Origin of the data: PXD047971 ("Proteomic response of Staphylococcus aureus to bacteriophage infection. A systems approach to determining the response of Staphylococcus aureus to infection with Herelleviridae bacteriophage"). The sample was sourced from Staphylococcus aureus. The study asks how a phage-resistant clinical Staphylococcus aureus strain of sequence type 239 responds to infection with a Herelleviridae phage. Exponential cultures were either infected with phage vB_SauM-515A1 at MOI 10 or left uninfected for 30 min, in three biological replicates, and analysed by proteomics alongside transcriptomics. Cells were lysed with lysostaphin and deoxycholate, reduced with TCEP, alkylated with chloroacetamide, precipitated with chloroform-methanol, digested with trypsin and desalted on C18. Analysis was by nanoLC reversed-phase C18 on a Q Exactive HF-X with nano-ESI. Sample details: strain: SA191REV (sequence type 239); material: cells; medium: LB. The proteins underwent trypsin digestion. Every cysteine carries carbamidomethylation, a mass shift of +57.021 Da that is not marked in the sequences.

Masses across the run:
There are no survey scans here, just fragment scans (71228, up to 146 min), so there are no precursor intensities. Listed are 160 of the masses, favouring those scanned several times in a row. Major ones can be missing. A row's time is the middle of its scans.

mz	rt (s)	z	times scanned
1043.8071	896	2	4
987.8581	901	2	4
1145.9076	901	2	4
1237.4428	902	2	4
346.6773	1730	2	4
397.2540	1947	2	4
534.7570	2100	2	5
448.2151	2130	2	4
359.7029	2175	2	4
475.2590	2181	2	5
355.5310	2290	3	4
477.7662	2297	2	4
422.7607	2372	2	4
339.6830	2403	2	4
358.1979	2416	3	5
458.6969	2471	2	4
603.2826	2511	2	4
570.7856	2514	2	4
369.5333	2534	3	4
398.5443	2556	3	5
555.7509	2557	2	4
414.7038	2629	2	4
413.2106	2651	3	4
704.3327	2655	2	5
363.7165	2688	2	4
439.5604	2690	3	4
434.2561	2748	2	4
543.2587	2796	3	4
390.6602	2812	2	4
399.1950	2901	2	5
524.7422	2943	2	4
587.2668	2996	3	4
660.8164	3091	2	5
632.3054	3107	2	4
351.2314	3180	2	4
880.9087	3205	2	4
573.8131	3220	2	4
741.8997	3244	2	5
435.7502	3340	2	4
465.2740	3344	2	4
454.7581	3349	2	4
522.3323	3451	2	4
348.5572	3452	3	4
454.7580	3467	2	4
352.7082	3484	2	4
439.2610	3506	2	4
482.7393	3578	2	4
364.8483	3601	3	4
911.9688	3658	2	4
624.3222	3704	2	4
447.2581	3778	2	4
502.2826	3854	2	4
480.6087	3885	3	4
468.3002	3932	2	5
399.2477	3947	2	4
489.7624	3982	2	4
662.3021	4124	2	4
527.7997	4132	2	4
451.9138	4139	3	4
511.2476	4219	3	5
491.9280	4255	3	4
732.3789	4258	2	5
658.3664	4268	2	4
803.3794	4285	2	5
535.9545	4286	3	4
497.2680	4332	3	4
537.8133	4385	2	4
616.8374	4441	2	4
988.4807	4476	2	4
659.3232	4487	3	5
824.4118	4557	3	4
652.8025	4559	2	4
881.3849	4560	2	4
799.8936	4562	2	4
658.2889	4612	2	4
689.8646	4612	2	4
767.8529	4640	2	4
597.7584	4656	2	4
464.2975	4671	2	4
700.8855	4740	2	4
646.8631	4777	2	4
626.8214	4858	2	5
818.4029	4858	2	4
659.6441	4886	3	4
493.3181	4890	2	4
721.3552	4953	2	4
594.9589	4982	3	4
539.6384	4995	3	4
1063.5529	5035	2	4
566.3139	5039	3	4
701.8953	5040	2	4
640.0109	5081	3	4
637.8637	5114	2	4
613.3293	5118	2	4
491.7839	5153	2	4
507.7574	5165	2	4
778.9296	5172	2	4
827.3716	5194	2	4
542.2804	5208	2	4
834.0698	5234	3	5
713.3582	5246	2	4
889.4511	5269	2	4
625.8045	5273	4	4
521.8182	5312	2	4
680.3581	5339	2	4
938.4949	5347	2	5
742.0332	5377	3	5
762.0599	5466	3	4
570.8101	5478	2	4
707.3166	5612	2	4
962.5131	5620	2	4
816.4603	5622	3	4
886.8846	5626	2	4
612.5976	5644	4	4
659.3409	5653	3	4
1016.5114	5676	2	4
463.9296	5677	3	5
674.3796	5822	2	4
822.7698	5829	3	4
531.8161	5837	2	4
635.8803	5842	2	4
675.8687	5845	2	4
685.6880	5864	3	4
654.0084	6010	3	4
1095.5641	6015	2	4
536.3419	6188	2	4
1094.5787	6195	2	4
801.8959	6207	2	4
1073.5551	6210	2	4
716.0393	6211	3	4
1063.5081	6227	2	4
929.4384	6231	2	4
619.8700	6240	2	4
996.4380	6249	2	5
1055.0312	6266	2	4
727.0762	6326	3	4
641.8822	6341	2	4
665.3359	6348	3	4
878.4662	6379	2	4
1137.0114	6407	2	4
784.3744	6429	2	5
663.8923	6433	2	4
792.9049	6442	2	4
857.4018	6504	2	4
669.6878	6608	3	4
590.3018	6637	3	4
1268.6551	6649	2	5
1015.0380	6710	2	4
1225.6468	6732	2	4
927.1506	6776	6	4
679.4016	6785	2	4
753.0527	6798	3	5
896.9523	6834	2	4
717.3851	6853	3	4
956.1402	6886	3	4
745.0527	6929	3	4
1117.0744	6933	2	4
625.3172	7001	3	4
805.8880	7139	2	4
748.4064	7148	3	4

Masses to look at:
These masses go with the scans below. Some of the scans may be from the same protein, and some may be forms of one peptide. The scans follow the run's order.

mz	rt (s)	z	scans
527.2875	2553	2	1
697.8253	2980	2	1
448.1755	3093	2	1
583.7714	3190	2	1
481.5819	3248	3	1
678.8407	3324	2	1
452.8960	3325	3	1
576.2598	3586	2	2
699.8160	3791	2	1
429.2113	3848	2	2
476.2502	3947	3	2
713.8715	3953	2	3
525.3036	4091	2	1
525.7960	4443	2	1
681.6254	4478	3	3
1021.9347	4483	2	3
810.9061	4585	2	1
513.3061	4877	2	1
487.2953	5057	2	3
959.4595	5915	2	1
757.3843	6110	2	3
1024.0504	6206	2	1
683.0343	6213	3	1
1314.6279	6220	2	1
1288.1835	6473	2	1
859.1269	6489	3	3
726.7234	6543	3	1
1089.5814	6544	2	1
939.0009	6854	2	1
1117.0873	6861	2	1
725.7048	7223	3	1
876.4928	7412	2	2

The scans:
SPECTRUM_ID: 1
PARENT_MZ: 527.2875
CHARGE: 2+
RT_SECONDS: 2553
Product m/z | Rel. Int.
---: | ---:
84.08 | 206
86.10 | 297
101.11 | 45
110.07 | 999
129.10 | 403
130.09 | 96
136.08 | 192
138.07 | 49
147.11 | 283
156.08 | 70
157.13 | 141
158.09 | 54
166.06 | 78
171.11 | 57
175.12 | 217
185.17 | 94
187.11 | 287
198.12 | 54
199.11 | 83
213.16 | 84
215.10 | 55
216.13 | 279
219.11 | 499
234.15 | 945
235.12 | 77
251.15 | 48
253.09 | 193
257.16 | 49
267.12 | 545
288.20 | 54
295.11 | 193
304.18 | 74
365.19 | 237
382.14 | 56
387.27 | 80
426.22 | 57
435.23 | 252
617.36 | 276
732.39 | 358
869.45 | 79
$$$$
Ranked matches:
- ALHDTEIVR (near certain)
From: Formate acetyltransferase (pflB, Q99WZ7)
Peak annotations: L/I immonium 86.10 | H immonium 110.07 | a2 157.13 | y1-NH3 158.09 | y1 175.12 | internal-IV-CO 185.17 | internal-IV 213.16 | b4++ 219.11 | internal-LH 251.15 | internal-HD 253.09 | y2-NH3 257.16 | b3-H2O 304.18 | y3 387.27 | y7-H2O++ 426.22 | y7++ 435.23 | y5 617.36 | y6 732.39 | y7 869.45

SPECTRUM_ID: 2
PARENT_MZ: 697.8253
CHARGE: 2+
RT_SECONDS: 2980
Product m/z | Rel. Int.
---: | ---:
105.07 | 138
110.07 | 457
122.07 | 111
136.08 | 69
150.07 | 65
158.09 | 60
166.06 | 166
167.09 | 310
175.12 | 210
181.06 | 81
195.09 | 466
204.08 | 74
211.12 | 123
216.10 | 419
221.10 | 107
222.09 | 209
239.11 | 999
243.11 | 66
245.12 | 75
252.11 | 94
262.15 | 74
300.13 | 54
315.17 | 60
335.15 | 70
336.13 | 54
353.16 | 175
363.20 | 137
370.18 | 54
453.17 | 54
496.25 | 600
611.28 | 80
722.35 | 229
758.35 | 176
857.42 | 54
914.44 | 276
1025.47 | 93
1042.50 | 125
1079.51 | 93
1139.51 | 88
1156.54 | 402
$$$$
Ranked matches:
- THNQGVFDAYSR (near certain)
From: Formate acetyltransferase (pflB, Q99WZ7)
Peak annotations: H immonium 110.07 | Y immonium 136.08 | y1-NH3 158.09 | y1 175.12 | a2 211.12 | b2-H2O 221.10 | b2 239.11 | internal-NQ 243.11 | y2-NH3 245.12 | internal-HN 252.11 | y2 262.15 | internal-NQG 300.13 | b3-H2O 335.15 | b3-NH3 336.13 | b3 353.16 | y4 496.25 | y5 611.28 | y6 758.35 | y7 857.42 | y8 914.44 | y9-NH3 1025.47 | y9 1042.50 | y10-NH3 1139.51 | y10 1156.54

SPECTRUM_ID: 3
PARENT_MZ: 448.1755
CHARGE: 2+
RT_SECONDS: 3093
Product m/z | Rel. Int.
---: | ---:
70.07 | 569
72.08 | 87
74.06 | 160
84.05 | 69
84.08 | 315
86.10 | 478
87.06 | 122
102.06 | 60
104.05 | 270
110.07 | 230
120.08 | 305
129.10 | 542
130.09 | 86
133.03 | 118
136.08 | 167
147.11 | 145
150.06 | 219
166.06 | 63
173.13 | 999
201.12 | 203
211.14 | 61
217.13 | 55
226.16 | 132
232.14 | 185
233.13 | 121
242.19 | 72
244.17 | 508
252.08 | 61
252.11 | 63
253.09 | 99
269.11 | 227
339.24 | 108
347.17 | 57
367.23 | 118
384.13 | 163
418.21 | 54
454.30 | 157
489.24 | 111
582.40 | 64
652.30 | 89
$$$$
Ranked matches: unknown

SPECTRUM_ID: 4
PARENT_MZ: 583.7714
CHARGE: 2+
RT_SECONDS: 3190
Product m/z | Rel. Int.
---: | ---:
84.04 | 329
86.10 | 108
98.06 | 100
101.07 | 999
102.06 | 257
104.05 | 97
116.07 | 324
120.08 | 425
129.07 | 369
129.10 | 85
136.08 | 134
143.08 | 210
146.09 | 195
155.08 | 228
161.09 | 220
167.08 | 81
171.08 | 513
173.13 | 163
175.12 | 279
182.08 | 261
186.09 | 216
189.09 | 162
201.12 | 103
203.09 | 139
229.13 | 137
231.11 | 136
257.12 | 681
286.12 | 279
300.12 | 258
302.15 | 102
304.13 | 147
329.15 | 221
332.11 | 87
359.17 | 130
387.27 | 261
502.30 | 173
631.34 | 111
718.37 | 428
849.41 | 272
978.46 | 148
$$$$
Ranked matches:
- STEMSEDVIR (near certain)
From: Formate acetyltransferase (pflB, Q99WZ7)
Peak annotations: E-H2O immonium 84.04 | L/I immonium 86.10 | E immonium 102.06 | M immonium 104.05 | a2 161.09 | b2-H2O 171.08 | y1 175.12 | b2 189.09 | b3-H2O 300.12 | internal-SED 332.11 | y3 387.27 | y4 502.30 | y5 631.34 | y6 718.37 | y7 849.41 | y8 978.46

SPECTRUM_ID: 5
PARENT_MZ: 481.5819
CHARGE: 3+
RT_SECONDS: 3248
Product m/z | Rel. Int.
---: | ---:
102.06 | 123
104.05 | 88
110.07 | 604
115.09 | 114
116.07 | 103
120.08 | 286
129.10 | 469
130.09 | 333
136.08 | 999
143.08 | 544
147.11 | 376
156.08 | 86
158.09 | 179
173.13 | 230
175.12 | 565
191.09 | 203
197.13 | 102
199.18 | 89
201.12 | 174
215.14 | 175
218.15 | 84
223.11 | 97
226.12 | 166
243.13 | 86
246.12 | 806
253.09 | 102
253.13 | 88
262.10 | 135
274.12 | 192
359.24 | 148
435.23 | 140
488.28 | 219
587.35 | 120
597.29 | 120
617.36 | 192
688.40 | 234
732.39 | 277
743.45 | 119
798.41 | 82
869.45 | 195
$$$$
Against scan 1, the neutral mass is about 389.16 Da heavier. Shared peaks include that scan's y1, y5, y6, y7 and y7++.
Ranked matches:
- IEM(+15.99)ALHDTEIVR (very likely)
From: Formate acetyltransferase (pflB, Q99WZ7)
Peak annotations: E immonium 102.06 | M immonium 104.05 | H immonium 110.07 | y1-NH3 158.09 | y1 175.12 | a2 215.14 | b2 243.13 | y7++ 435.23 | y5 617.36 | y6 732.39 | y7 869.45

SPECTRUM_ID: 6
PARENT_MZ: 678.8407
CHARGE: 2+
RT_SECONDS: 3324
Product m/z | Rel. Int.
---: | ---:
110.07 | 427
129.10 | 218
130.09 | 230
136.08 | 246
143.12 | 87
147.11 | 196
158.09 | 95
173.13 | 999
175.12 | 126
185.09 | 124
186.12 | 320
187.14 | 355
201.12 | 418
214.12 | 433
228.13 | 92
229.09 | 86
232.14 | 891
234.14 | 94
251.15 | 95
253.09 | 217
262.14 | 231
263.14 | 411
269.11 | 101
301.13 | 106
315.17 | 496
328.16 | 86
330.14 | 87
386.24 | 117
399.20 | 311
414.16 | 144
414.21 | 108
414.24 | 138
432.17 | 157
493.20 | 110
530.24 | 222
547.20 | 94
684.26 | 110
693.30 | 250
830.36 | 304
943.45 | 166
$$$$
Ranked matches:
- SLNVIHYMHDK (near certain)
From: Formate acetyltransferase (pflB, Q99WZ7)
Peak annotations: H immonium 110.07 | y1-H2O 129.10 | y1-NH3 130.09 | Y immonium 136.08 | y1 147.11 | a2 173.13 | internal-NV-CO 186.12 | b2 201.12 | internal-NV 214.12 | internal-LN 228.13 | internal-IH 251.15 | internal-HD 253.09 | y2 262.14 | internal-MH 269.11 | internal-HY 301.13 | b3 315.17 | a4 386.24 | y3 399.20 | internal-IHY 414.21 | b4 414.24 | internal-HYM 432.17 | y4 530.24 | internal-YMHD 547.20 | y5 693.30 | y6 830.36 | y7 943.45

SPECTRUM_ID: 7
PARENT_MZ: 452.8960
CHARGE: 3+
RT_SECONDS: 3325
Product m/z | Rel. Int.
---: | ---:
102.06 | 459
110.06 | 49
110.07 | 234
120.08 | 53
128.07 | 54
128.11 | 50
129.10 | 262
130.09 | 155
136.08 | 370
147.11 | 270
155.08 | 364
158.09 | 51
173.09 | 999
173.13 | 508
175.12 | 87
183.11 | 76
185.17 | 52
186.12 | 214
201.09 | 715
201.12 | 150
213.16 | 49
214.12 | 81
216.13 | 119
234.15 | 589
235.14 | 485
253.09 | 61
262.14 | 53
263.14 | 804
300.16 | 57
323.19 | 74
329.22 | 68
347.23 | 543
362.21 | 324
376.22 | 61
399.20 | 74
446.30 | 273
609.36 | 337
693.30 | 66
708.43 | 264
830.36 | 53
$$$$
Same neutral mass as scan 6, at another charge and at about the same time. Recurring here: scan 6's b2, y1, y2, y3, y5 and y6.
Ranked matches:
- SLNVIHYMHDK (very likely)
From: Formate acetyltransferase (pflB, Q99WZ7)
Peak annotations: H immonium 110.07 | y1-H2O 129.10 | y1-NH3 130.09 | Y immonium 136.08 | y1 147.11 | a2 173.13 | b2-H2O 183.11 | b2 201.12 | y2 262.14 | y3 399.20 | y5 693.30 | y6 830.36

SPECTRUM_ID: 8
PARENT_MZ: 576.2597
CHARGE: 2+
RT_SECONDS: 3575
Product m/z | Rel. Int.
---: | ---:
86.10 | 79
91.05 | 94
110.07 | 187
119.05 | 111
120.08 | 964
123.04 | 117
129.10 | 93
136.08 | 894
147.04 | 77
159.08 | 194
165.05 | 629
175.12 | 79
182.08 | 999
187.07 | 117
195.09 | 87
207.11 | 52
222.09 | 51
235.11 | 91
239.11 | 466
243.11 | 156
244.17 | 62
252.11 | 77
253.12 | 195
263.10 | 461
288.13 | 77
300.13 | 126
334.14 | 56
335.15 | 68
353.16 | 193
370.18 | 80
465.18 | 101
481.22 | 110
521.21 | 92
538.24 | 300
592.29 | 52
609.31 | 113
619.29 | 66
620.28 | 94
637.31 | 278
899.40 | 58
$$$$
Against scan 2, the neutral mass is about 243.13 Da lighter. The peaks in common include scan 2's b2 and b3. Shifted by that mass: scan 2's y4 to 253.12 (y2 here).
Ranked matches:
- THNQGVFDAY (near certain)
From: Formate acetyltransferase (pflB, Q99WZ7)
Peak annotations: H immonium 110.07 | F immonium 120.08 | Y immonium 136.08 | internal-DA-CO 159.08 | y1 182.08 | internal-DA 187.07 | y2-H2O 235.11 | b2 239.11 | internal-NQ 243.11 | internal-HN 252.11 | y2 253.12 | internal-FD 263.10 | internal-NQG 300.13 | internal-FDA 334.14 | b3-H2O 335.15 | b3 353.16 | b4 481.22 | b5-NH3 521.21 | b5 538.24 | a6 609.31 | b6-H2O 619.29 | b6-NH3 620.28 | b6 637.31 | b8 899.40

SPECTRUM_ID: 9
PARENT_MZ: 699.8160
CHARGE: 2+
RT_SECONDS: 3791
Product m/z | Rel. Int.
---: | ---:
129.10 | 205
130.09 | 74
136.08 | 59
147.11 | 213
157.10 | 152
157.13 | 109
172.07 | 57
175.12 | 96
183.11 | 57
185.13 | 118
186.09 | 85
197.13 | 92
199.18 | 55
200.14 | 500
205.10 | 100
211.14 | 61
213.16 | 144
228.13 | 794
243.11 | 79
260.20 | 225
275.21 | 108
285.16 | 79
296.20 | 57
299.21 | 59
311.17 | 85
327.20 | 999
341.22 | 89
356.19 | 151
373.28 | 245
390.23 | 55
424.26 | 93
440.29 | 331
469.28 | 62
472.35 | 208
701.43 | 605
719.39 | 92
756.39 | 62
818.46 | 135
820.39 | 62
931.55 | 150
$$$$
Ranked matches:
- TMSTEMSEDVIR (toss-up)
From: Formate acetyltransferase (pflB, Q99WZ7), if the peptide is right
Peak annotations: y1 175.12 | a2 205.10

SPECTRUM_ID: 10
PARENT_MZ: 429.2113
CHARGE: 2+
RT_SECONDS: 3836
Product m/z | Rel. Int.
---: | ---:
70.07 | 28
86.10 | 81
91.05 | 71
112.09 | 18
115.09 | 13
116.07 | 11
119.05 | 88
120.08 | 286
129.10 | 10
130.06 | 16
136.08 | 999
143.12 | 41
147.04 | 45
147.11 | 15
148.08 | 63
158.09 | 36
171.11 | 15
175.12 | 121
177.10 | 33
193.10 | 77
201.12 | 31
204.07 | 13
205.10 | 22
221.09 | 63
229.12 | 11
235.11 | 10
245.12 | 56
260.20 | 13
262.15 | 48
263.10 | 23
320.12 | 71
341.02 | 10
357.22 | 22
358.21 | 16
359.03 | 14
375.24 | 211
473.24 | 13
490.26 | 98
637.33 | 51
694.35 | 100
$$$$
Ranked matches:
- YGFDLSR (likely)
- YGFDISR (long shot)
Leucine and isoleucine cannot be told apart here.
From: Formate acetyltransferase (pflB, Q99WZ7)
Peak annotations for the first candidate: L/I immonium 86.10 | R-NH3 immonium 112.09 | F immonium 120.08 | Y immonium 136.08 | y1-NH3 158.09 | y1 175.12 | internal-GF-CO 177.10 | a2 193.10 | internal-LS 201.12 | internal-GF 205.10 | b2 221.09 | internal-DL 229.12 | internal-FD-CO 235.11 | y2-NH3 245.12 | y2 262.15 | internal-FD 263.10 | internal-GFD 320.12 | y3-H2O 357.22 | y3-NH3 358.21 | y3 375.24 | y4-NH3 473.24 | y4 490.26 | y5 637.33 | y6 694.35

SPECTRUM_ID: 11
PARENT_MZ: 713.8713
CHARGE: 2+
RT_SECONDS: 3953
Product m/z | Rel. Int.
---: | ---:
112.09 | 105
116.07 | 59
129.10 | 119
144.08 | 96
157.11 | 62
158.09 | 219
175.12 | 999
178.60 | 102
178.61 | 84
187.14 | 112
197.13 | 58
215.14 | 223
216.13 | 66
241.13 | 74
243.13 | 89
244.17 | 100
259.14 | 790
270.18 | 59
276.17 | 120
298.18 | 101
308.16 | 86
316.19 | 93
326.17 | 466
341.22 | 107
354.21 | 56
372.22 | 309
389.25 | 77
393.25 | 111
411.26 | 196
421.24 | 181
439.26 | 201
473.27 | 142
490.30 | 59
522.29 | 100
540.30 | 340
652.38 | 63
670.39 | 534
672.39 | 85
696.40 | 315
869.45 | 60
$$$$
Compared with scan 5, this peptide measures about 16.00 Da lighter. The peaks in common include that scan's b2, y1 and y7.
Ranked matches:
- IEMALHDTEIVR (very likely)
From: Formate acetyltransferase (pflB, Q99WZ7)
Peak annotations: R-NH3 immonium 112.09 | y1-H2O 157.11 | y1-NH3 158.09 | y1 175.12 | a2 215.14 | b2 243.13 | y7 869.45

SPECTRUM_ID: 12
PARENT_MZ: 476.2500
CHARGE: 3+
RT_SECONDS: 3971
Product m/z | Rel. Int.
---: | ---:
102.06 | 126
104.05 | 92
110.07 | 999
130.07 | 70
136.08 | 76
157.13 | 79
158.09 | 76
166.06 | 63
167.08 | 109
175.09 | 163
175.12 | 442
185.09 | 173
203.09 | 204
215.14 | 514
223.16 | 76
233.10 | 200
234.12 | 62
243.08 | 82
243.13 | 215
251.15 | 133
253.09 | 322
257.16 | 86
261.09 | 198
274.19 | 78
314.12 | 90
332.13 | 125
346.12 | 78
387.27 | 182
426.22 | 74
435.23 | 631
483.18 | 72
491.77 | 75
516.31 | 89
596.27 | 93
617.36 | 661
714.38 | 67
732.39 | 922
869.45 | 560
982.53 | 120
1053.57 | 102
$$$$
The same neutral mass as scan 11, in a different charge state and at about the same time. Recurring here: that scan's b2, y1 and y7.
Ranked matches:
- IEMALHDTEIVR (near certain)
From: Formate acetyltransferase (pflB, Q99WZ7)
Peak annotations: E immonium 102.06 | M immonium 104.05 | H immonium 110.07 | y1-NH3 158.09 | internal-MA-CO 175.09 | y1 175.12 | internal-MA 203.09 | a2 215.14 | internal-LH-CO 223.16 | internal-EM-CO 233.10 | internal-EM-H2O 243.08 | b2 243.13 | internal-LH 251.15 | internal-HD 253.09 | y2-NH3 257.16 | internal-EM 261.09 | y2 274.19 | internal-EMA-H2O 314.12 | internal-EMA 332.13 | internal-DTE 346.12 | y3 387.27 | y7-H2O++ 426.22 | y7++ 435.23 | internal-HDTE 483.18 | y8++ 491.77 | y4 516.31 | y5 617.36 | y6-H2O 714.38 | y6 732.39 | y7 869.45 | y8 982.53 | y9 1053.57

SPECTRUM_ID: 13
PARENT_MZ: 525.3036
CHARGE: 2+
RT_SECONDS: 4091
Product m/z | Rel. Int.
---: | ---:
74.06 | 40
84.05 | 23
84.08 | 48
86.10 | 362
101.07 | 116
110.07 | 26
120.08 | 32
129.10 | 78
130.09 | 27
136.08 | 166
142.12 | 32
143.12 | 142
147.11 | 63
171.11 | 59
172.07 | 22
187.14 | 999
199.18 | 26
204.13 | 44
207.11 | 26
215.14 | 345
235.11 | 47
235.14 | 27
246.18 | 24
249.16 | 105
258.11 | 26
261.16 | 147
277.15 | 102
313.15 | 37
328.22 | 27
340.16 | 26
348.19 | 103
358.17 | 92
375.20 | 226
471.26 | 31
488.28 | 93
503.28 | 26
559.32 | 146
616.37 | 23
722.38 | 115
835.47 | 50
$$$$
Ranked matches:
- TLLYAINGGK (near certain)
From: Formate acetyltransferase (pflB, Q99WZ7)
Peak annotations: a1 74.06 | K-NH3 immonium 84.08 | L/I immonium 86.10 | y1-H2O 129.10 | y1-NH3 130.09 | Y immonium 136.08 | y1 147.11 | internal-NG 172.07 | a2 187.14 | y2 204.13 | internal-YA-CO 207.11 | b2 215.14 | internal-YA 235.11 | internal-LY-CO 249.16 | y3 261.16 | internal-LY 277.15 | b3 328.22 | internal-LYA 348.19 | y4-NH3 358.17 | y4 375.20 | y5-NH3 471.26 | y5 488.28 | y6 559.32 | y7 722.38 | y8 835.47

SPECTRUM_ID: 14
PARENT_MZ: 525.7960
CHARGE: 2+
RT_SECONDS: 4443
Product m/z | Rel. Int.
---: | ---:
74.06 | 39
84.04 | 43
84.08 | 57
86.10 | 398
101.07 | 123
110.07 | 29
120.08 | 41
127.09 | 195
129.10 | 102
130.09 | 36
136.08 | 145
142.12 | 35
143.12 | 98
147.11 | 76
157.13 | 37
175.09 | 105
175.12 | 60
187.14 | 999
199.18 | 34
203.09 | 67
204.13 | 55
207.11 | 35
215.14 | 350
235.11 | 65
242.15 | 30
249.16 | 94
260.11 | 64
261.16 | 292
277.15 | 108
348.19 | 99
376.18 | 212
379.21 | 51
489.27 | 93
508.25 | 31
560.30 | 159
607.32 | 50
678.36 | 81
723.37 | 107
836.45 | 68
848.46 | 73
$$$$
Compared with scan 13, the neutral mass is about 0.98 Da heavier. Recurring here: that scan's b2, y1, y2 and y3. Moved by the same mass: scan 13's y4 to 376.18, y5 to 489.27, y6 to 560.30, y7 to 723.37, y8 to 836.45.
Ranked matches:
- TLLYAIN(+0.98)GGK (near certain)
From: Formate acetyltransferase (pflB, Q99WZ7)
Peak annotations: a1 74.06 | K-NH3 immonium 84.08 | L/I immonium 86.10 | y1-H2O 129.10 | y1-NH3 130.09 | Y immonium 136.08 | y1 147.11 | a2 187.14 | y2 204.13 | internal-YA-CO 207.11 | b2 215.14 | internal-YA 235.11 | internal-LY-CO 249.16 | y3 261.16 | internal-LY 277.15 | internal-LYA 348.19 | y4 376.18 | y5 489.27 | y6 560.30 | y7 723.37 | y8 836.45

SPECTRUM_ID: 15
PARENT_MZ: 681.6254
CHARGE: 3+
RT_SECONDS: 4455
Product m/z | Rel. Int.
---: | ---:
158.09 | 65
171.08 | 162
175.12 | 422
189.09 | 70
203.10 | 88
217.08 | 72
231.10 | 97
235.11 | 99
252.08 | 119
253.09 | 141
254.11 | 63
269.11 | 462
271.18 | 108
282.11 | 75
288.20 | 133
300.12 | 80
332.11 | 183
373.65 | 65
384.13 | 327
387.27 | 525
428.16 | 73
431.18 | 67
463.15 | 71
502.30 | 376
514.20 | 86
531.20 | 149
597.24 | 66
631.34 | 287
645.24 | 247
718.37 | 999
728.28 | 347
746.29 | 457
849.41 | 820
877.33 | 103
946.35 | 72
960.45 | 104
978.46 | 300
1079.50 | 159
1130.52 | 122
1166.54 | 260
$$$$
Relative to scan 4, this peptide measures about 876.33 Da heavier. Shared peaks include that scan's y1, y3, y4, y5, y6, y7 and y8.
Ranked matches:
- MHDFNTMSTEMSEDVIR (near certain)
From: Formate acetyltransferase (pflB, Q99WZ7)
Peak annotations: y1-NH3 158.09 | internal-ST-H2O 171.08 | y1 175.12 | internal-ST 189.09 | internal-TE-CO 203.10 | internal-SE 217.08 | internal-TE 231.10 | internal-HD 253.09 | b2 269.11 | y2-NH3 271.18 | y2 288.20 | internal-SED 332.11 | b6++ 373.65 | b3 384.13 | y3 387.27 | internal-SEDV 431.18 | internal-MSED 463.15 | y4 502.30 | internal-HDFN 514.20 | b4 531.20 | y5 631.34 | b5 645.24 | y6 718.37 | b6-H2O 728.28 | b6 746.29 | y7 849.41 | b7 877.33 | b8-H2O 946.35 | y8-H2O 960.45 | y8 978.46 | y9 1079.50 | y10 1166.54

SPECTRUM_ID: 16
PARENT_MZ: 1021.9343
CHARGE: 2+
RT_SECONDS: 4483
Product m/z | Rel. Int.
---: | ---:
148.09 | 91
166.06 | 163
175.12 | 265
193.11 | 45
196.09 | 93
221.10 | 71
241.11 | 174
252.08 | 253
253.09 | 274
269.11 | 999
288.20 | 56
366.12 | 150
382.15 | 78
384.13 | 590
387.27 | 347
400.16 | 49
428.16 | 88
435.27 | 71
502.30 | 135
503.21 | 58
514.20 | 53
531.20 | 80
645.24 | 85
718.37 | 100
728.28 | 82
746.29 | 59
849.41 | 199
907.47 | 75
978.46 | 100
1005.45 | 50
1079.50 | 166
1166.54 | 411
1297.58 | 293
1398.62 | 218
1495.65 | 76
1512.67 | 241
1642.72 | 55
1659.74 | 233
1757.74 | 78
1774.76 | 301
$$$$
Same neutral mass as scan 15, at another charge and at about the same time. Recurring here: that scan's y2, y3, y4, y6, y7, y8, y9 and y10.
Ranked matches:
- MHDFNTMSTEMSEDVIR (near certain)
From: Formate acetyltransferase (pflB, Q99WZ7)
Peak annotations: y1 175.12 | a2 241.11 | internal-HD 253.09 | b2 269.11 | y2 288.20 | b3-H2O 366.12 | b3 384.13 | y3 387.27 | internal-HDF 400.16 | y4 502.30 | a4 503.21 | internal-HDFN 514.20 | b4 531.20 | b5 645.24 | y6 718.37 | b6-H2O 728.28 | b6 746.29 | y7 849.41 | y8 978.46 | y9 1079.50 | y10 1166.54 | y11 1297.58 | y12 1398.62 | y13-NH3 1495.65 | y13 1512.67 | y14-NH3 1642.72 | y14 1659.74 | y15-NH3 1757.74 | y15 1774.76

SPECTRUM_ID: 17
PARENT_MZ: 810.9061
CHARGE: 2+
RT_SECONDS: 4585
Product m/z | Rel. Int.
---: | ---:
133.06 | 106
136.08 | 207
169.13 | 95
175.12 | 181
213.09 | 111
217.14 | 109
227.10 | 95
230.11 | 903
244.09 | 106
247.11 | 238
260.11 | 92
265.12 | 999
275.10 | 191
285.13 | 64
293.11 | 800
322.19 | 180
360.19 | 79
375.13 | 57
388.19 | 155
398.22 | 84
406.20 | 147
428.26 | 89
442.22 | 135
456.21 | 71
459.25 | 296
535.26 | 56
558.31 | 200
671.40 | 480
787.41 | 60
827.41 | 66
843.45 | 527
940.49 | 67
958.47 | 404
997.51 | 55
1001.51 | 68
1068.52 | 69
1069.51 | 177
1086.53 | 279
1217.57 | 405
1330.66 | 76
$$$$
Ranked matches:
- FLHSLDNLGPAPEPN (near certain)
From: Formate acetyltransferase (pflB, Q99WZ7)
Peak annotations: y1 133.06 | y2-NH3 213.09 | y2 230.11 | b3 398.22 | y4 456.21 | b7 827.41 | b8 940.49 | b9 997.51

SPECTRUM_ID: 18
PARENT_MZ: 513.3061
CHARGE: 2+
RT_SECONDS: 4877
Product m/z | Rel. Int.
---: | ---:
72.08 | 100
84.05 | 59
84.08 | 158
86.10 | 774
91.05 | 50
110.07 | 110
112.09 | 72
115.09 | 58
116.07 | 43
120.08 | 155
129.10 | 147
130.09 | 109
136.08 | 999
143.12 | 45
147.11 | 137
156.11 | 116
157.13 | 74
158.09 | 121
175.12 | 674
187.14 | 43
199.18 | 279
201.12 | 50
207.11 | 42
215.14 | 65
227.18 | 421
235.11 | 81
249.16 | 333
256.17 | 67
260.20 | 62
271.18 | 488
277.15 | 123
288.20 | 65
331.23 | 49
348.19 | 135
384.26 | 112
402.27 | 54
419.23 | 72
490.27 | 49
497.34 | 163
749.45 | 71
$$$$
Ranked matches:
- YLAYLAAIK (very likely)
From: Formate acetyltransferase (pflB, Q99WZ7)
Peak annotations: K-NH3 immonium 84.08 | L/I immonium 86.10 | y1-H2O 129.10 | y1-NH3 130.09 | Y immonium 136.08 | y1 147.11 | internal-AY-CO 207.11 | internal-AY 235.11 | a2 249.16 | internal-LAA 256.17 | y2 260.20 | b2 277.15 | y3 331.23 | b3 348.19 | y4-H2O 384.26 | y4 402.27 | internal-AYLA 419.23 | y7 749.45

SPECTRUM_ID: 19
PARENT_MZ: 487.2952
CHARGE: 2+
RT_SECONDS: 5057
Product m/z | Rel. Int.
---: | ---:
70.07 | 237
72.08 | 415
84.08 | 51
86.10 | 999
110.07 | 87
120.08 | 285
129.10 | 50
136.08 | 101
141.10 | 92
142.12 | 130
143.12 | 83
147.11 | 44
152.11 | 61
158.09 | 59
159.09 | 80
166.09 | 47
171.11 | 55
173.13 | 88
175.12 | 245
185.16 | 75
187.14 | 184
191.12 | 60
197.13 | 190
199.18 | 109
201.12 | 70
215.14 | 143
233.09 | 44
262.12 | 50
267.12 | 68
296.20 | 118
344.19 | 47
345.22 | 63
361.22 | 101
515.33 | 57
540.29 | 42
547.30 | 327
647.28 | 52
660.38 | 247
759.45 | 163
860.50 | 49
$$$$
Ranked matches:
- LTVLWSVR (near certain)
From: Formate acetyltransferase (pflB, Q99WZ7)
Peak annotations: V immonium 72.08 | L/I immonium 86.10 | y1-NH3 158.09 | W immonium 159.09 | internal-TV-CO 173.13 | y1 175.12 | a2 187.14 | b2-H2O 197.13 | internal-TV 201.12 | b2 215.14 | b3-H2O 296.20 | y3-NH3 344.19 | y3 361.22 | y4 547.30 | y5 660.38 | y6 759.45 | y7 860.50

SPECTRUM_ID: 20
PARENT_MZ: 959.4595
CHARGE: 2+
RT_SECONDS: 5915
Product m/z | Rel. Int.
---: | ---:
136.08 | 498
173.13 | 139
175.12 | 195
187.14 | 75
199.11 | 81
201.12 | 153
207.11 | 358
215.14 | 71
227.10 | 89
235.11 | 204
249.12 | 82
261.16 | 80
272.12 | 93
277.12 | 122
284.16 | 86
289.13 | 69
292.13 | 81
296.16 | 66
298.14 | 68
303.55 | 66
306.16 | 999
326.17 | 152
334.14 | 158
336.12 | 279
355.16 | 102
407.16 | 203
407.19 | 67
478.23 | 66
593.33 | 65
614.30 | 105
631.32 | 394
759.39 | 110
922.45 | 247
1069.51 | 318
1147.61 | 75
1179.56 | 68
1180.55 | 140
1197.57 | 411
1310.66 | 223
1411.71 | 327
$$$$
Ranked matches: unidentified

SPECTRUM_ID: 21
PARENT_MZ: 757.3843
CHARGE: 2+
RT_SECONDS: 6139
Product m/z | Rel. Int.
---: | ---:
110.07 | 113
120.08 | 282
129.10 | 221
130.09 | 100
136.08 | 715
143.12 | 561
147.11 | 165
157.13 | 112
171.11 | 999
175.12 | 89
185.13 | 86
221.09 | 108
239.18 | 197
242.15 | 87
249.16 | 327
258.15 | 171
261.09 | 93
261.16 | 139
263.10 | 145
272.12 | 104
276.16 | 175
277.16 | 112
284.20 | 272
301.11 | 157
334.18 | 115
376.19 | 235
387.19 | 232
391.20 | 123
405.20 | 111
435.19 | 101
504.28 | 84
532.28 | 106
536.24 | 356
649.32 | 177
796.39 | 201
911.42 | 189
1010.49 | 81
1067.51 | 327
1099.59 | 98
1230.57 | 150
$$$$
Ranked matches:
- VALYGVDFLMEEK (near certain)
From: Formate acetyltransferase (pflB, Q99WZ7)
Peak annotations: F immonium 120.08 | y1-H2O 129.10 | y1-NH3 130.09 | Y immonium 136.08 | a2 143.12 | y1 147.11 | internal-AL-CO 157.13 | b2 171.11 | internal-AL 185.13 | internal-YG 221.09 | internal-LY-CO 249.16 | y2-H2O 258.15 | internal-ME 261.09 | internal-FL 261.16 | internal-DF 263.10 | internal-GVD 272.12 | y2 276.16 | internal-LY 277.16 | b3 284.20 | internal-LYG 334.18 | internal-DFL 376.19 | y3-H2O 387.19 | y3 405.20 | internal-YGVD 435.19 | b5 504.28 | y4 536.24 | y5 649.32 | y6 796.39 | y7 911.42 | y8 1010.49 | y9 1067.51 | y10 1230.57

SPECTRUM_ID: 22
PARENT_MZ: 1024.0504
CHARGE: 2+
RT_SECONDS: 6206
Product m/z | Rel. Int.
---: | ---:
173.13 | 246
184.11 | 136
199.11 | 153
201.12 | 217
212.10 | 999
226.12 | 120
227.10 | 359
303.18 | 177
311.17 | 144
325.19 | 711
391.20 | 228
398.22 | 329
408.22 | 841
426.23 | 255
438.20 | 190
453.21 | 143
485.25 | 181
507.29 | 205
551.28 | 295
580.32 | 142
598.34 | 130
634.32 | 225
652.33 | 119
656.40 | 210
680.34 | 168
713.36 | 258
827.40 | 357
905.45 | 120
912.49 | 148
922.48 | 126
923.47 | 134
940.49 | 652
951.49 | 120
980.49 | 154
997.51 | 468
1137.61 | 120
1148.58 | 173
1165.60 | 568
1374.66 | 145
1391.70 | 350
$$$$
Relative to scan 17, this peptide measures about 426.29 Da heavier. Recurring here: that scan's b3, b7, b8 and b9. Shifted by that mass: scan 17's y2 to 656.40 (y6 here).
Ranked matches:
- FLHSLDNLGPAPEPNLTVL (near certain)
From: Formate acetyltransferase (pflB, Q99WZ7)
Peak annotations: internal-SL-CO 173.13 | internal-PN-CO 184.11 | internal-PE-CO 199.11 | internal-SL 201.12 | internal-PN 212.10 | internal-GPA 226.12 | internal-PE 227.10 | internal-PNL 325.19 | b3 398.22 | internal-PNLT 426.23 | internal-PEPN 438.20 | internal-HSLD 453.21 | b4 485.25 | internal-PEPNL 551.28 | b5-H2O 580.32 | b5 598.34 | internal-PEPNLT 652.33 | y6 656.40 | b6 713.36 | b7 827.40 | a8 912.49 | b8-H2O 922.48 | b8-NH3 923.47 | b8 940.49 | b9-NH3 980.49 | b9 997.51 | a11 1137.61 | b11-NH3 1148.58 | b11 1165.60 | b13-NH3 1374.66 | b13 1391.70

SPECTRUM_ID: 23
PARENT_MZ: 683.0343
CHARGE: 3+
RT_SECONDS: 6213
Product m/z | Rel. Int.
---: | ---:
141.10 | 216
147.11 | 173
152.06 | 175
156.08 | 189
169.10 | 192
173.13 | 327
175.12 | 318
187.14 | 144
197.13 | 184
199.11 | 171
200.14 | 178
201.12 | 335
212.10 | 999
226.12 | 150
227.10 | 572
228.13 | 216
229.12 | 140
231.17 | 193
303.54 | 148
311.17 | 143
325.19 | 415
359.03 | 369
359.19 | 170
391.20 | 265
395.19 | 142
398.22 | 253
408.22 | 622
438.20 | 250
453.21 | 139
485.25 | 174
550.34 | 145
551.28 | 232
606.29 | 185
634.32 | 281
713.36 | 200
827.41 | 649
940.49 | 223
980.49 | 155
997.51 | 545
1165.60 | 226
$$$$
The same neutral mass as scan 22, at another charge and at about the same time. The peaks in common include scan 22's b3, b4, b6, b7, b8, b9 and b11.
Ranked matches:
- FLHSLDNLGPAPEPNLTVL (very likely)
From: Formate acetyltransferase (pflB, Q99WZ7)
Peak annotations: internal-GPA 226.12 | y2 231.17 | internal-PNL 325.19 | internal-PAPE 395.19 | b3 398.22 | internal-PEPN 438.20 | internal-HSLD 453.21 | b4 485.25 | internal-PEPNL 551.28 | internal-PAPEPN 606.29 | b6 713.36 | b7 827.41 | b8 940.49 | b9-NH3 980.49 | b9 997.51 | b11 1165.60

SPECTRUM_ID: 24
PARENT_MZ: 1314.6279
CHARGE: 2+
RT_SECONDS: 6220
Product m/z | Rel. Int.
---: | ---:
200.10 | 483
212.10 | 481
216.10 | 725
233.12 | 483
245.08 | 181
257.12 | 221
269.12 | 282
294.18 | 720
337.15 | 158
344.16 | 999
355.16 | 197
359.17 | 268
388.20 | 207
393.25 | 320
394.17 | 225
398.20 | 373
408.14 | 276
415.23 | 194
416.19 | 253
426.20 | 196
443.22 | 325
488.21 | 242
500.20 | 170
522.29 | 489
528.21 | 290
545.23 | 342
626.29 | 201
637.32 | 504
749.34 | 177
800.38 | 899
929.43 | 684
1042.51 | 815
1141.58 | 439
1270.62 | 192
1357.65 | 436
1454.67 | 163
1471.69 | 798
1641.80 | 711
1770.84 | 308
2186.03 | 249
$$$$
Ranked matches:
- SGAQVGPNFEGINSEVLEYDEVFK (near certain)
From: Formate acetyltransferase (pflB, Q99WZ7)
Peak annotations: internal-AQ 200.10 | internal-PN 212.10 | b3 216.10 | internal-DE 245.08 | internal-GAQ 257.12 | internal-GPN 269.12 | y2 294.18 | b4 344.16 | internal-PNF 359.17 | y3 393.25 | internal-EYD 408.14 | a5 415.23 | internal-GPNF 416.19 | b5-NH3 426.20 | b5 443.22 | internal-PNFE 488.21 | y4 522.29 | internal-PNFEG 545.23 | y5 637.32 | y6 800.38 | y7 929.43 | y8 1042.51 | y9 1141.58 | y10 1270.62 | y11 1357.65 | y12-NH3 1454.67 | y12 1471.69 | y14 1641.80 | y15 1770.84 | y19 2186.03

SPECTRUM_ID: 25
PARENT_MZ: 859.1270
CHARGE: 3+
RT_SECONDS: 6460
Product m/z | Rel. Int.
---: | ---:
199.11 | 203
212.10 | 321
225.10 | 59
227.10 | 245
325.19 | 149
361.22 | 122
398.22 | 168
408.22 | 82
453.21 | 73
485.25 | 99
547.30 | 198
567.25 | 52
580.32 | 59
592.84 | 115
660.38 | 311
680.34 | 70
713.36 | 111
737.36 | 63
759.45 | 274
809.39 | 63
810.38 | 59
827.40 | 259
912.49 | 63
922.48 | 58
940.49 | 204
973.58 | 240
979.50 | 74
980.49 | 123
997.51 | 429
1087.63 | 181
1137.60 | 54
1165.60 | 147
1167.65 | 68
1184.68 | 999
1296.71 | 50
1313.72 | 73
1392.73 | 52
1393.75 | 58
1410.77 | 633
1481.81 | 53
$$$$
Against scan 22, this peptide measures about 528.27 Da heavier. The peaks in common include that scan's b3, b4, b6, b7, b8, b9 and b11. Moved by the same mass: scan 22's y6 to 1184.68 (y10 here).
Ranked matches:
- FLHSLDNLGPAPEPNLTVLWSVR (near certain)
From: Formate acetyltransferase (pflB, Q99WZ7)
Peak annotations: internal-PE-CO 199.11 | internal-PN 212.10 | internal-HS 225.10 | internal-PE 227.10 | internal-PNL 325.19 | y3 361.22 | b3 398.22 | internal-HSLD 453.21 | b4 485.25 | y4 547.30 | b5-H2O 580.32 | y10++ 592.84 | y5 660.38 | b6 713.36 | y6 759.45 | b7-H2O 809.39 | b7-NH3 810.38 | b7 827.40 | a8 912.49 | b8-H2O 922.48 | b8 940.49 | y8 973.58 | b9-H2O 979.50 | b9-NH3 980.49 | b9 997.51 | y9 1087.63 | a11 1137.60 | b11 1165.60 | y10-NH3 1167.65 | y10 1184.68 | y11 1313.72 | y12-NH3 1393.75 | y12 1410.77 | y13 1481.81

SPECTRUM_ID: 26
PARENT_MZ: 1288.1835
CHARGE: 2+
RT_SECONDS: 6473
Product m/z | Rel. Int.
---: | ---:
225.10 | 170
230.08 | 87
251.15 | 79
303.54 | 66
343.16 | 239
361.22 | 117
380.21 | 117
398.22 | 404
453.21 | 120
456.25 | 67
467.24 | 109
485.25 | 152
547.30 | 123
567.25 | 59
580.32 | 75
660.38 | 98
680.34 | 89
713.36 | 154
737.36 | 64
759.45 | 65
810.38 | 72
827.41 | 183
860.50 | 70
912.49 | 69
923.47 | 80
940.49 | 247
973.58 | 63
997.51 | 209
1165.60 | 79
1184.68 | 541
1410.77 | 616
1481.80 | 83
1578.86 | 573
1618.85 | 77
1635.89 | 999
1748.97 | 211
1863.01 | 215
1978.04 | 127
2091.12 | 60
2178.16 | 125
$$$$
Same neutral mass as scan 25, at another charge and at about the same time. Recurring here: that scan's y3, y4, y5, y6, y8, y10, y12 and y13.
Ranked matches:
- FLHSLDNLGPAPEPNLTVLWSVR (near certain)
From: Formate acetyltransferase (pflB, Q99WZ7)
Peak annotations: internal-HS 225.10 | internal-DN 230.08 | internal-LH 251.15 | internal-LDN 343.16 | y3 361.22 | b3-H2O 380.21 | b3 398.22 | internal-HSLD 453.21 | internal-LDNL 456.25 | b4-H2O 467.24 | b4 485.25 | y4 547.30 | b5-H2O 580.32 | y5 660.38 | b6 713.36 | y6 759.45 | b7-NH3 810.38 | b7 827.41 | y7 860.50 | a8 912.49 | b8-NH3 923.47 | b8 940.49 | y8 973.58 | b9 997.51 | b11 1165.60 | y10 1184.68 | y12 1410.77 | y13 1481.80 | y14 1578.86 | y15-NH3 1618.85 | y15 1635.89 | y16 1748.97 | y17 1863.01 | y18 1978.04 | y19 2091.12 | y20 2178.16

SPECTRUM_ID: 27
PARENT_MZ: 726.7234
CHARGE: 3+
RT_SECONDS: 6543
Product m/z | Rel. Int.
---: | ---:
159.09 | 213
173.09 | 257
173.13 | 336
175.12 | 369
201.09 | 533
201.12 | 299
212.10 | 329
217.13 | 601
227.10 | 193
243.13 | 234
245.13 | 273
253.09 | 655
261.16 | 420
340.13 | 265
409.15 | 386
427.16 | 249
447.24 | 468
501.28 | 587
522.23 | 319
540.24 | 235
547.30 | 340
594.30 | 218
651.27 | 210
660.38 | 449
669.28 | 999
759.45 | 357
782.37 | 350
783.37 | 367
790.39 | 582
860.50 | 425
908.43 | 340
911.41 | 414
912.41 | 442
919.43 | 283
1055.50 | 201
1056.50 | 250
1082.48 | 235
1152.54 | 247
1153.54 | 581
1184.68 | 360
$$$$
Compared with scan 26, the neutral mass is about 397.20 Da lighter. Shared peaks include that scan's y4, y5, y6, y7 and y10.
Ranked matches:
- SLDNLGPAPEPNLTVLWSVR (very likely)
From: Formate acetyltransferase (pflB, Q99WZ7)
Peak annotations: W immonium 159.09 | a2 173.13 | y1 175.12 | b2 201.12 | y4 547.30 | y5 660.38 | y6 759.45 | y7 860.50 | y10 1184.68

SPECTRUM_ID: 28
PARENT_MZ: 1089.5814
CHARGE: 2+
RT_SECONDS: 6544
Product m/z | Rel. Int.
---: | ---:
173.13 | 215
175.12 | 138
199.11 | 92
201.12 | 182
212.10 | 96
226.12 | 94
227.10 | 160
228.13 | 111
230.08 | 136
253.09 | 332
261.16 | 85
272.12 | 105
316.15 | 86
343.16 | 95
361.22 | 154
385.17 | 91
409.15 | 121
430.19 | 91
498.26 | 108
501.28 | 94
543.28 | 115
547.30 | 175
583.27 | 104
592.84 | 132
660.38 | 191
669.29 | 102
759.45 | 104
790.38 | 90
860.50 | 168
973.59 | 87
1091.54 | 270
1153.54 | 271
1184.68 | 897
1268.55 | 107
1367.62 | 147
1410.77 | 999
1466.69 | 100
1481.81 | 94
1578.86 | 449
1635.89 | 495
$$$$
The same neutral mass as scan 27, in a different charge state and at about the same time. The peaks in common include scan 27's b2, y1, y4, y5, y6, y7 and y10.
Ranked matches:
- SLDNLGPAPEPNLTVLWSVR (near certain)
From: Formate acetyltransferase (pflB, Q99WZ7)
Peak annotations: a2 173.13 | y1 175.12 | internal-PE-CO 199.11 | b2 201.12 | internal-PN 212.10 | internal-GPA 226.12 | internal-PE 227.10 | internal-NL 228.13 | internal-DN 230.08 | b3 316.15 | internal-LDN 343.16 | y3 361.22 | b4 430.19 | b5 543.28 | y4 547.30 | b6-NH3 583.27 | y10++ 592.84 | y5 660.38 | y6 759.45 | y7 860.50 | y8 973.59 | b11 1091.54 | y10 1184.68 | y12 1410.77 | y13 1481.81 | y14 1578.86 | y15 1635.89

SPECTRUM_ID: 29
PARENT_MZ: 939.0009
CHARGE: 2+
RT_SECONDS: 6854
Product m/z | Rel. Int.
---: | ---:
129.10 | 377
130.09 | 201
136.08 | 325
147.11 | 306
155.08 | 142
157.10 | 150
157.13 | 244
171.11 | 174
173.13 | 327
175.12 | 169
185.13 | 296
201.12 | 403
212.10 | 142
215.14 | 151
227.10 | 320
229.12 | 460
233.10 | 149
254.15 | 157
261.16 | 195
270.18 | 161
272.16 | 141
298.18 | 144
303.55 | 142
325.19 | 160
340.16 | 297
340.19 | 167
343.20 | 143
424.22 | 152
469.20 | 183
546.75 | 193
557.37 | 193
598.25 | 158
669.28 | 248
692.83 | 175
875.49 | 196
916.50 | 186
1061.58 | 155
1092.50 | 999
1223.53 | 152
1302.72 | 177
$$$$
Ranked matches:
- TMATGIAGLSVAADSLSAIK (very likely)
From: Formate acetyltransferase (pflB, Q99WZ7)
Peak annotations: y1-H2O 129.10 | y1-NH3 130.09 | y1 147.11 | b2 233.10 | y9 875.49 | y11 1061.58 | y14 1302.72

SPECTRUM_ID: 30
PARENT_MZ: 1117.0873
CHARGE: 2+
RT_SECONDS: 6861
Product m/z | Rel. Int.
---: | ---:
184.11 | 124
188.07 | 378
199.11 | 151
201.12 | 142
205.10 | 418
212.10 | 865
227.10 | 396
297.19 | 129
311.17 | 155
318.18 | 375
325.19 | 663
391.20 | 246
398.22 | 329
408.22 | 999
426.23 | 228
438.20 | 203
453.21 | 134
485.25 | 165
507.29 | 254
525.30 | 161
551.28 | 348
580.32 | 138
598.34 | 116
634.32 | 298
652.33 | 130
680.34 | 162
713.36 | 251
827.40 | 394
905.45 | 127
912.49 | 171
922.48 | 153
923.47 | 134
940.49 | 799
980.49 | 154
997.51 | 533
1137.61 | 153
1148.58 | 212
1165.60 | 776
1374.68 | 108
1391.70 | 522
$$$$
Compared with scan 22, this peptide measures about 186.07 Da heavier. The peaks in common include scan 22's b4, b5, b6, b7, b8, b9, b11 and b13.
Ranked matches:
- FLHSLDNLGPAPEPNLTVLW (near certain)
From: Formate acetyltransferase (pflB, Q99WZ7)
Peak annotations: internal-PN-CO 184.11 | internal-PE-CO 199.11 | internal-SL 201.12 | y1 205.10 | internal-PN 212.10 | internal-PE 227.10 | y2 318.18 | internal-PNL 325.19 | b3 398.22 | internal-PNLT 426.23 | internal-PEPN 438.20 | internal-HSLD 453.21 | b4 485.25 | internal-PNLTV 525.30 | internal-PEPNL 551.28 | b5-H2O 580.32 | b5 598.34 | internal-PEPNLT 652.33 | b6 713.36 | b7 827.40 | a8 912.49 | b8-H2O 922.48 | b8-NH3 923.47 | b8 940.49 | b9-NH3 980.49 | b9 997.51 | a11 1137.61 | b11-NH3 1148.58 | b11 1165.60 | b13-NH3 1374.68 | b13 1391.70

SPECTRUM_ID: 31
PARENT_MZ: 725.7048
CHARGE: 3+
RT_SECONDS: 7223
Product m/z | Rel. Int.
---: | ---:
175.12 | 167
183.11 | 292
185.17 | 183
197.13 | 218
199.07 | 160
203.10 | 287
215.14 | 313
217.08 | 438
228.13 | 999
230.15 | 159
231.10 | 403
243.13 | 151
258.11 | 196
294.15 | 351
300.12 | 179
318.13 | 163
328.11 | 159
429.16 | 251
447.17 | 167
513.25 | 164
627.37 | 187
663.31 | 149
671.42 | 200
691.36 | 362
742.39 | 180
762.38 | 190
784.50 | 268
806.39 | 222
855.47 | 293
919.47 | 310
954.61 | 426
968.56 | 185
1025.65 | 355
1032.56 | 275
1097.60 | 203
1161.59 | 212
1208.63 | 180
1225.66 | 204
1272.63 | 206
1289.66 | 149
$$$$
Ranked matches:
- AGVITESEVQEIIDHFIM(+15.99)K (very likely)
From: Formate acetyltransferase (pflB, Q99WZ7)
Peak annotations: b3 228.13 | y2-CH4SO 230.15 | y2 294.15 | internal-TES-H2O 300.12 | internal-TES 318.13 | internal-TESE 447.17 | internal-IDHF 513.25 | y5 691.36 | y6-CH4SO 742.39 | y6 806.39 | y7-CH4SO 855.47 | y7 919.47 | y8-CH4SO 968.56 | y8 1032.56 | y9-CH4SO 1097.60 | y9 1161.59 | y10-CH4SO 1225.66 | y10-NH3 1272.63 | y10 1289.66

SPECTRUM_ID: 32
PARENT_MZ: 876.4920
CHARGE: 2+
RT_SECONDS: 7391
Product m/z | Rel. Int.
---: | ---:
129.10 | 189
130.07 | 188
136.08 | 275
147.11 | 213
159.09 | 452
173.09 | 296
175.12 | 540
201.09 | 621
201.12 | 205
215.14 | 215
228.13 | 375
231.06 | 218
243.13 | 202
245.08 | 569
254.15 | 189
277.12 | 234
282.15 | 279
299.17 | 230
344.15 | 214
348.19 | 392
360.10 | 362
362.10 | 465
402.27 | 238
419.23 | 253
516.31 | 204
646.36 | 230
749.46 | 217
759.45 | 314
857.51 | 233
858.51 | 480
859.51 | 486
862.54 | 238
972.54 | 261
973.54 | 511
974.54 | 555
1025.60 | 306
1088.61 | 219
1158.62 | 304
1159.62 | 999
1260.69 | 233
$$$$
Compared with scan 18, the neutral mass is about 726.37 Da heavier. The peaks in common include scan 18's y1, y4 and y7.
Ranked matches:
- EAVQWLYLAYLAAIK (very likely)
From: Formate acetyltransferase (pflB, Q99WZ7)
Peak annotations: y1-H2O 129.10 | Y immonium 136.08 | y1 147.11 | W immonium 159.09 | a2 173.09 | b2 201.09 | b3-H2O 282.15 | internal-AVQ 299.17 | internal-YLA 348.19 | y4 402.27 | internal-AYLA 419.23 | y7 749.46 | y8 862.54 | y9 1025.60

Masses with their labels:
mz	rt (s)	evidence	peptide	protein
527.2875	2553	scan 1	ALHDTEIVR	pflB
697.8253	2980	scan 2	THNQGVFDAYSR	pflB
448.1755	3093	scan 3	unlabelled	-
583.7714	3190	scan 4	STEMSEDVIR	pflB
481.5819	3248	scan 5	IEM(+15.99)ALHDTEIVR	pflB
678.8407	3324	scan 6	SLNVIHYMHDK	pflB
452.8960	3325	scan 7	SLNVIHYMHDK	pflB
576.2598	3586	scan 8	THNQGVFDAY	pflB
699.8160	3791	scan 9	TMSTEMSEDVIR (only a guess)	pflB, if the peptide is right
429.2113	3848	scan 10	YGFDLSR (I or L uncertain)	pflB
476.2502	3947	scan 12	IEMALHDTEIVR	pflB
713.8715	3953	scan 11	IEMALHDTEIVR	pflB
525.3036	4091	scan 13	TLLYAINGGK	pflB
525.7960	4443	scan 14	TLLYAIN(+0.98)GGK	pflB
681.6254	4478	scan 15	MHDFNTMSTEMSEDVIR	pflB
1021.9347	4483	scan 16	MHDFNTMSTEMSEDVIR	pflB
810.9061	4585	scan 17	FLHSLDNLGPAPEPN	pflB
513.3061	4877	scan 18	YLAYLAAIK	pflB
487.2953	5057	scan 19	LTVLWSVR	pflB
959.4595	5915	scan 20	unlabelled	-
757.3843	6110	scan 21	VALYGVDFLMEEK	pflB
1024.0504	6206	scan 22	FLHSLDNLGPAPEPNLTVL	pflB
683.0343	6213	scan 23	FLHSLDNLGPAPEPNLTVL	pflB
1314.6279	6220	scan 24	SGAQVGPNFEGINSEVLEYDEVFK	pflB
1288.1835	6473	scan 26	FLHSLDNLGPAPEPNLTVLWSVR	pflB
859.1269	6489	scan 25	FLHSLDNLGPAPEPNLTVLWSVR	pflB
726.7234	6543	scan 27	SLDNLGPAPEPNLTVLWSVR	pflB
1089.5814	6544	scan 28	SLDNLGPAPEPNLTVLWSVR	pflB
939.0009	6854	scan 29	TMATGIAGLSVAADSLSAIK	pflB
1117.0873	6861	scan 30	FLHSLDNLGPAPEPNLTVLW	pflB
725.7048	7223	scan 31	AGVITESEVQEIIDHFIM(+15.99)K	pflB
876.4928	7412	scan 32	EAVQWLYLAYLAAIK	pflB

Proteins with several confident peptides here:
- Scans 1, 2, 4, 5, 6, 7, 8, 10, 11, 12, 13, 14, 15, 16, 17, 18, 19, 21, 22, 23, 24, 25, 26, 27, 28, 29, 30, 31 and 32: 21 peptides of Formate acetyltransferase (pflB, Q99WZ7). These scans cover residues 144-155, 185-214, 236-242, 249-263, 289-307, 352-374, 436-445, 449-472, 488-498 and 504-535 of its 749 residues. Scan 9 may belong here too.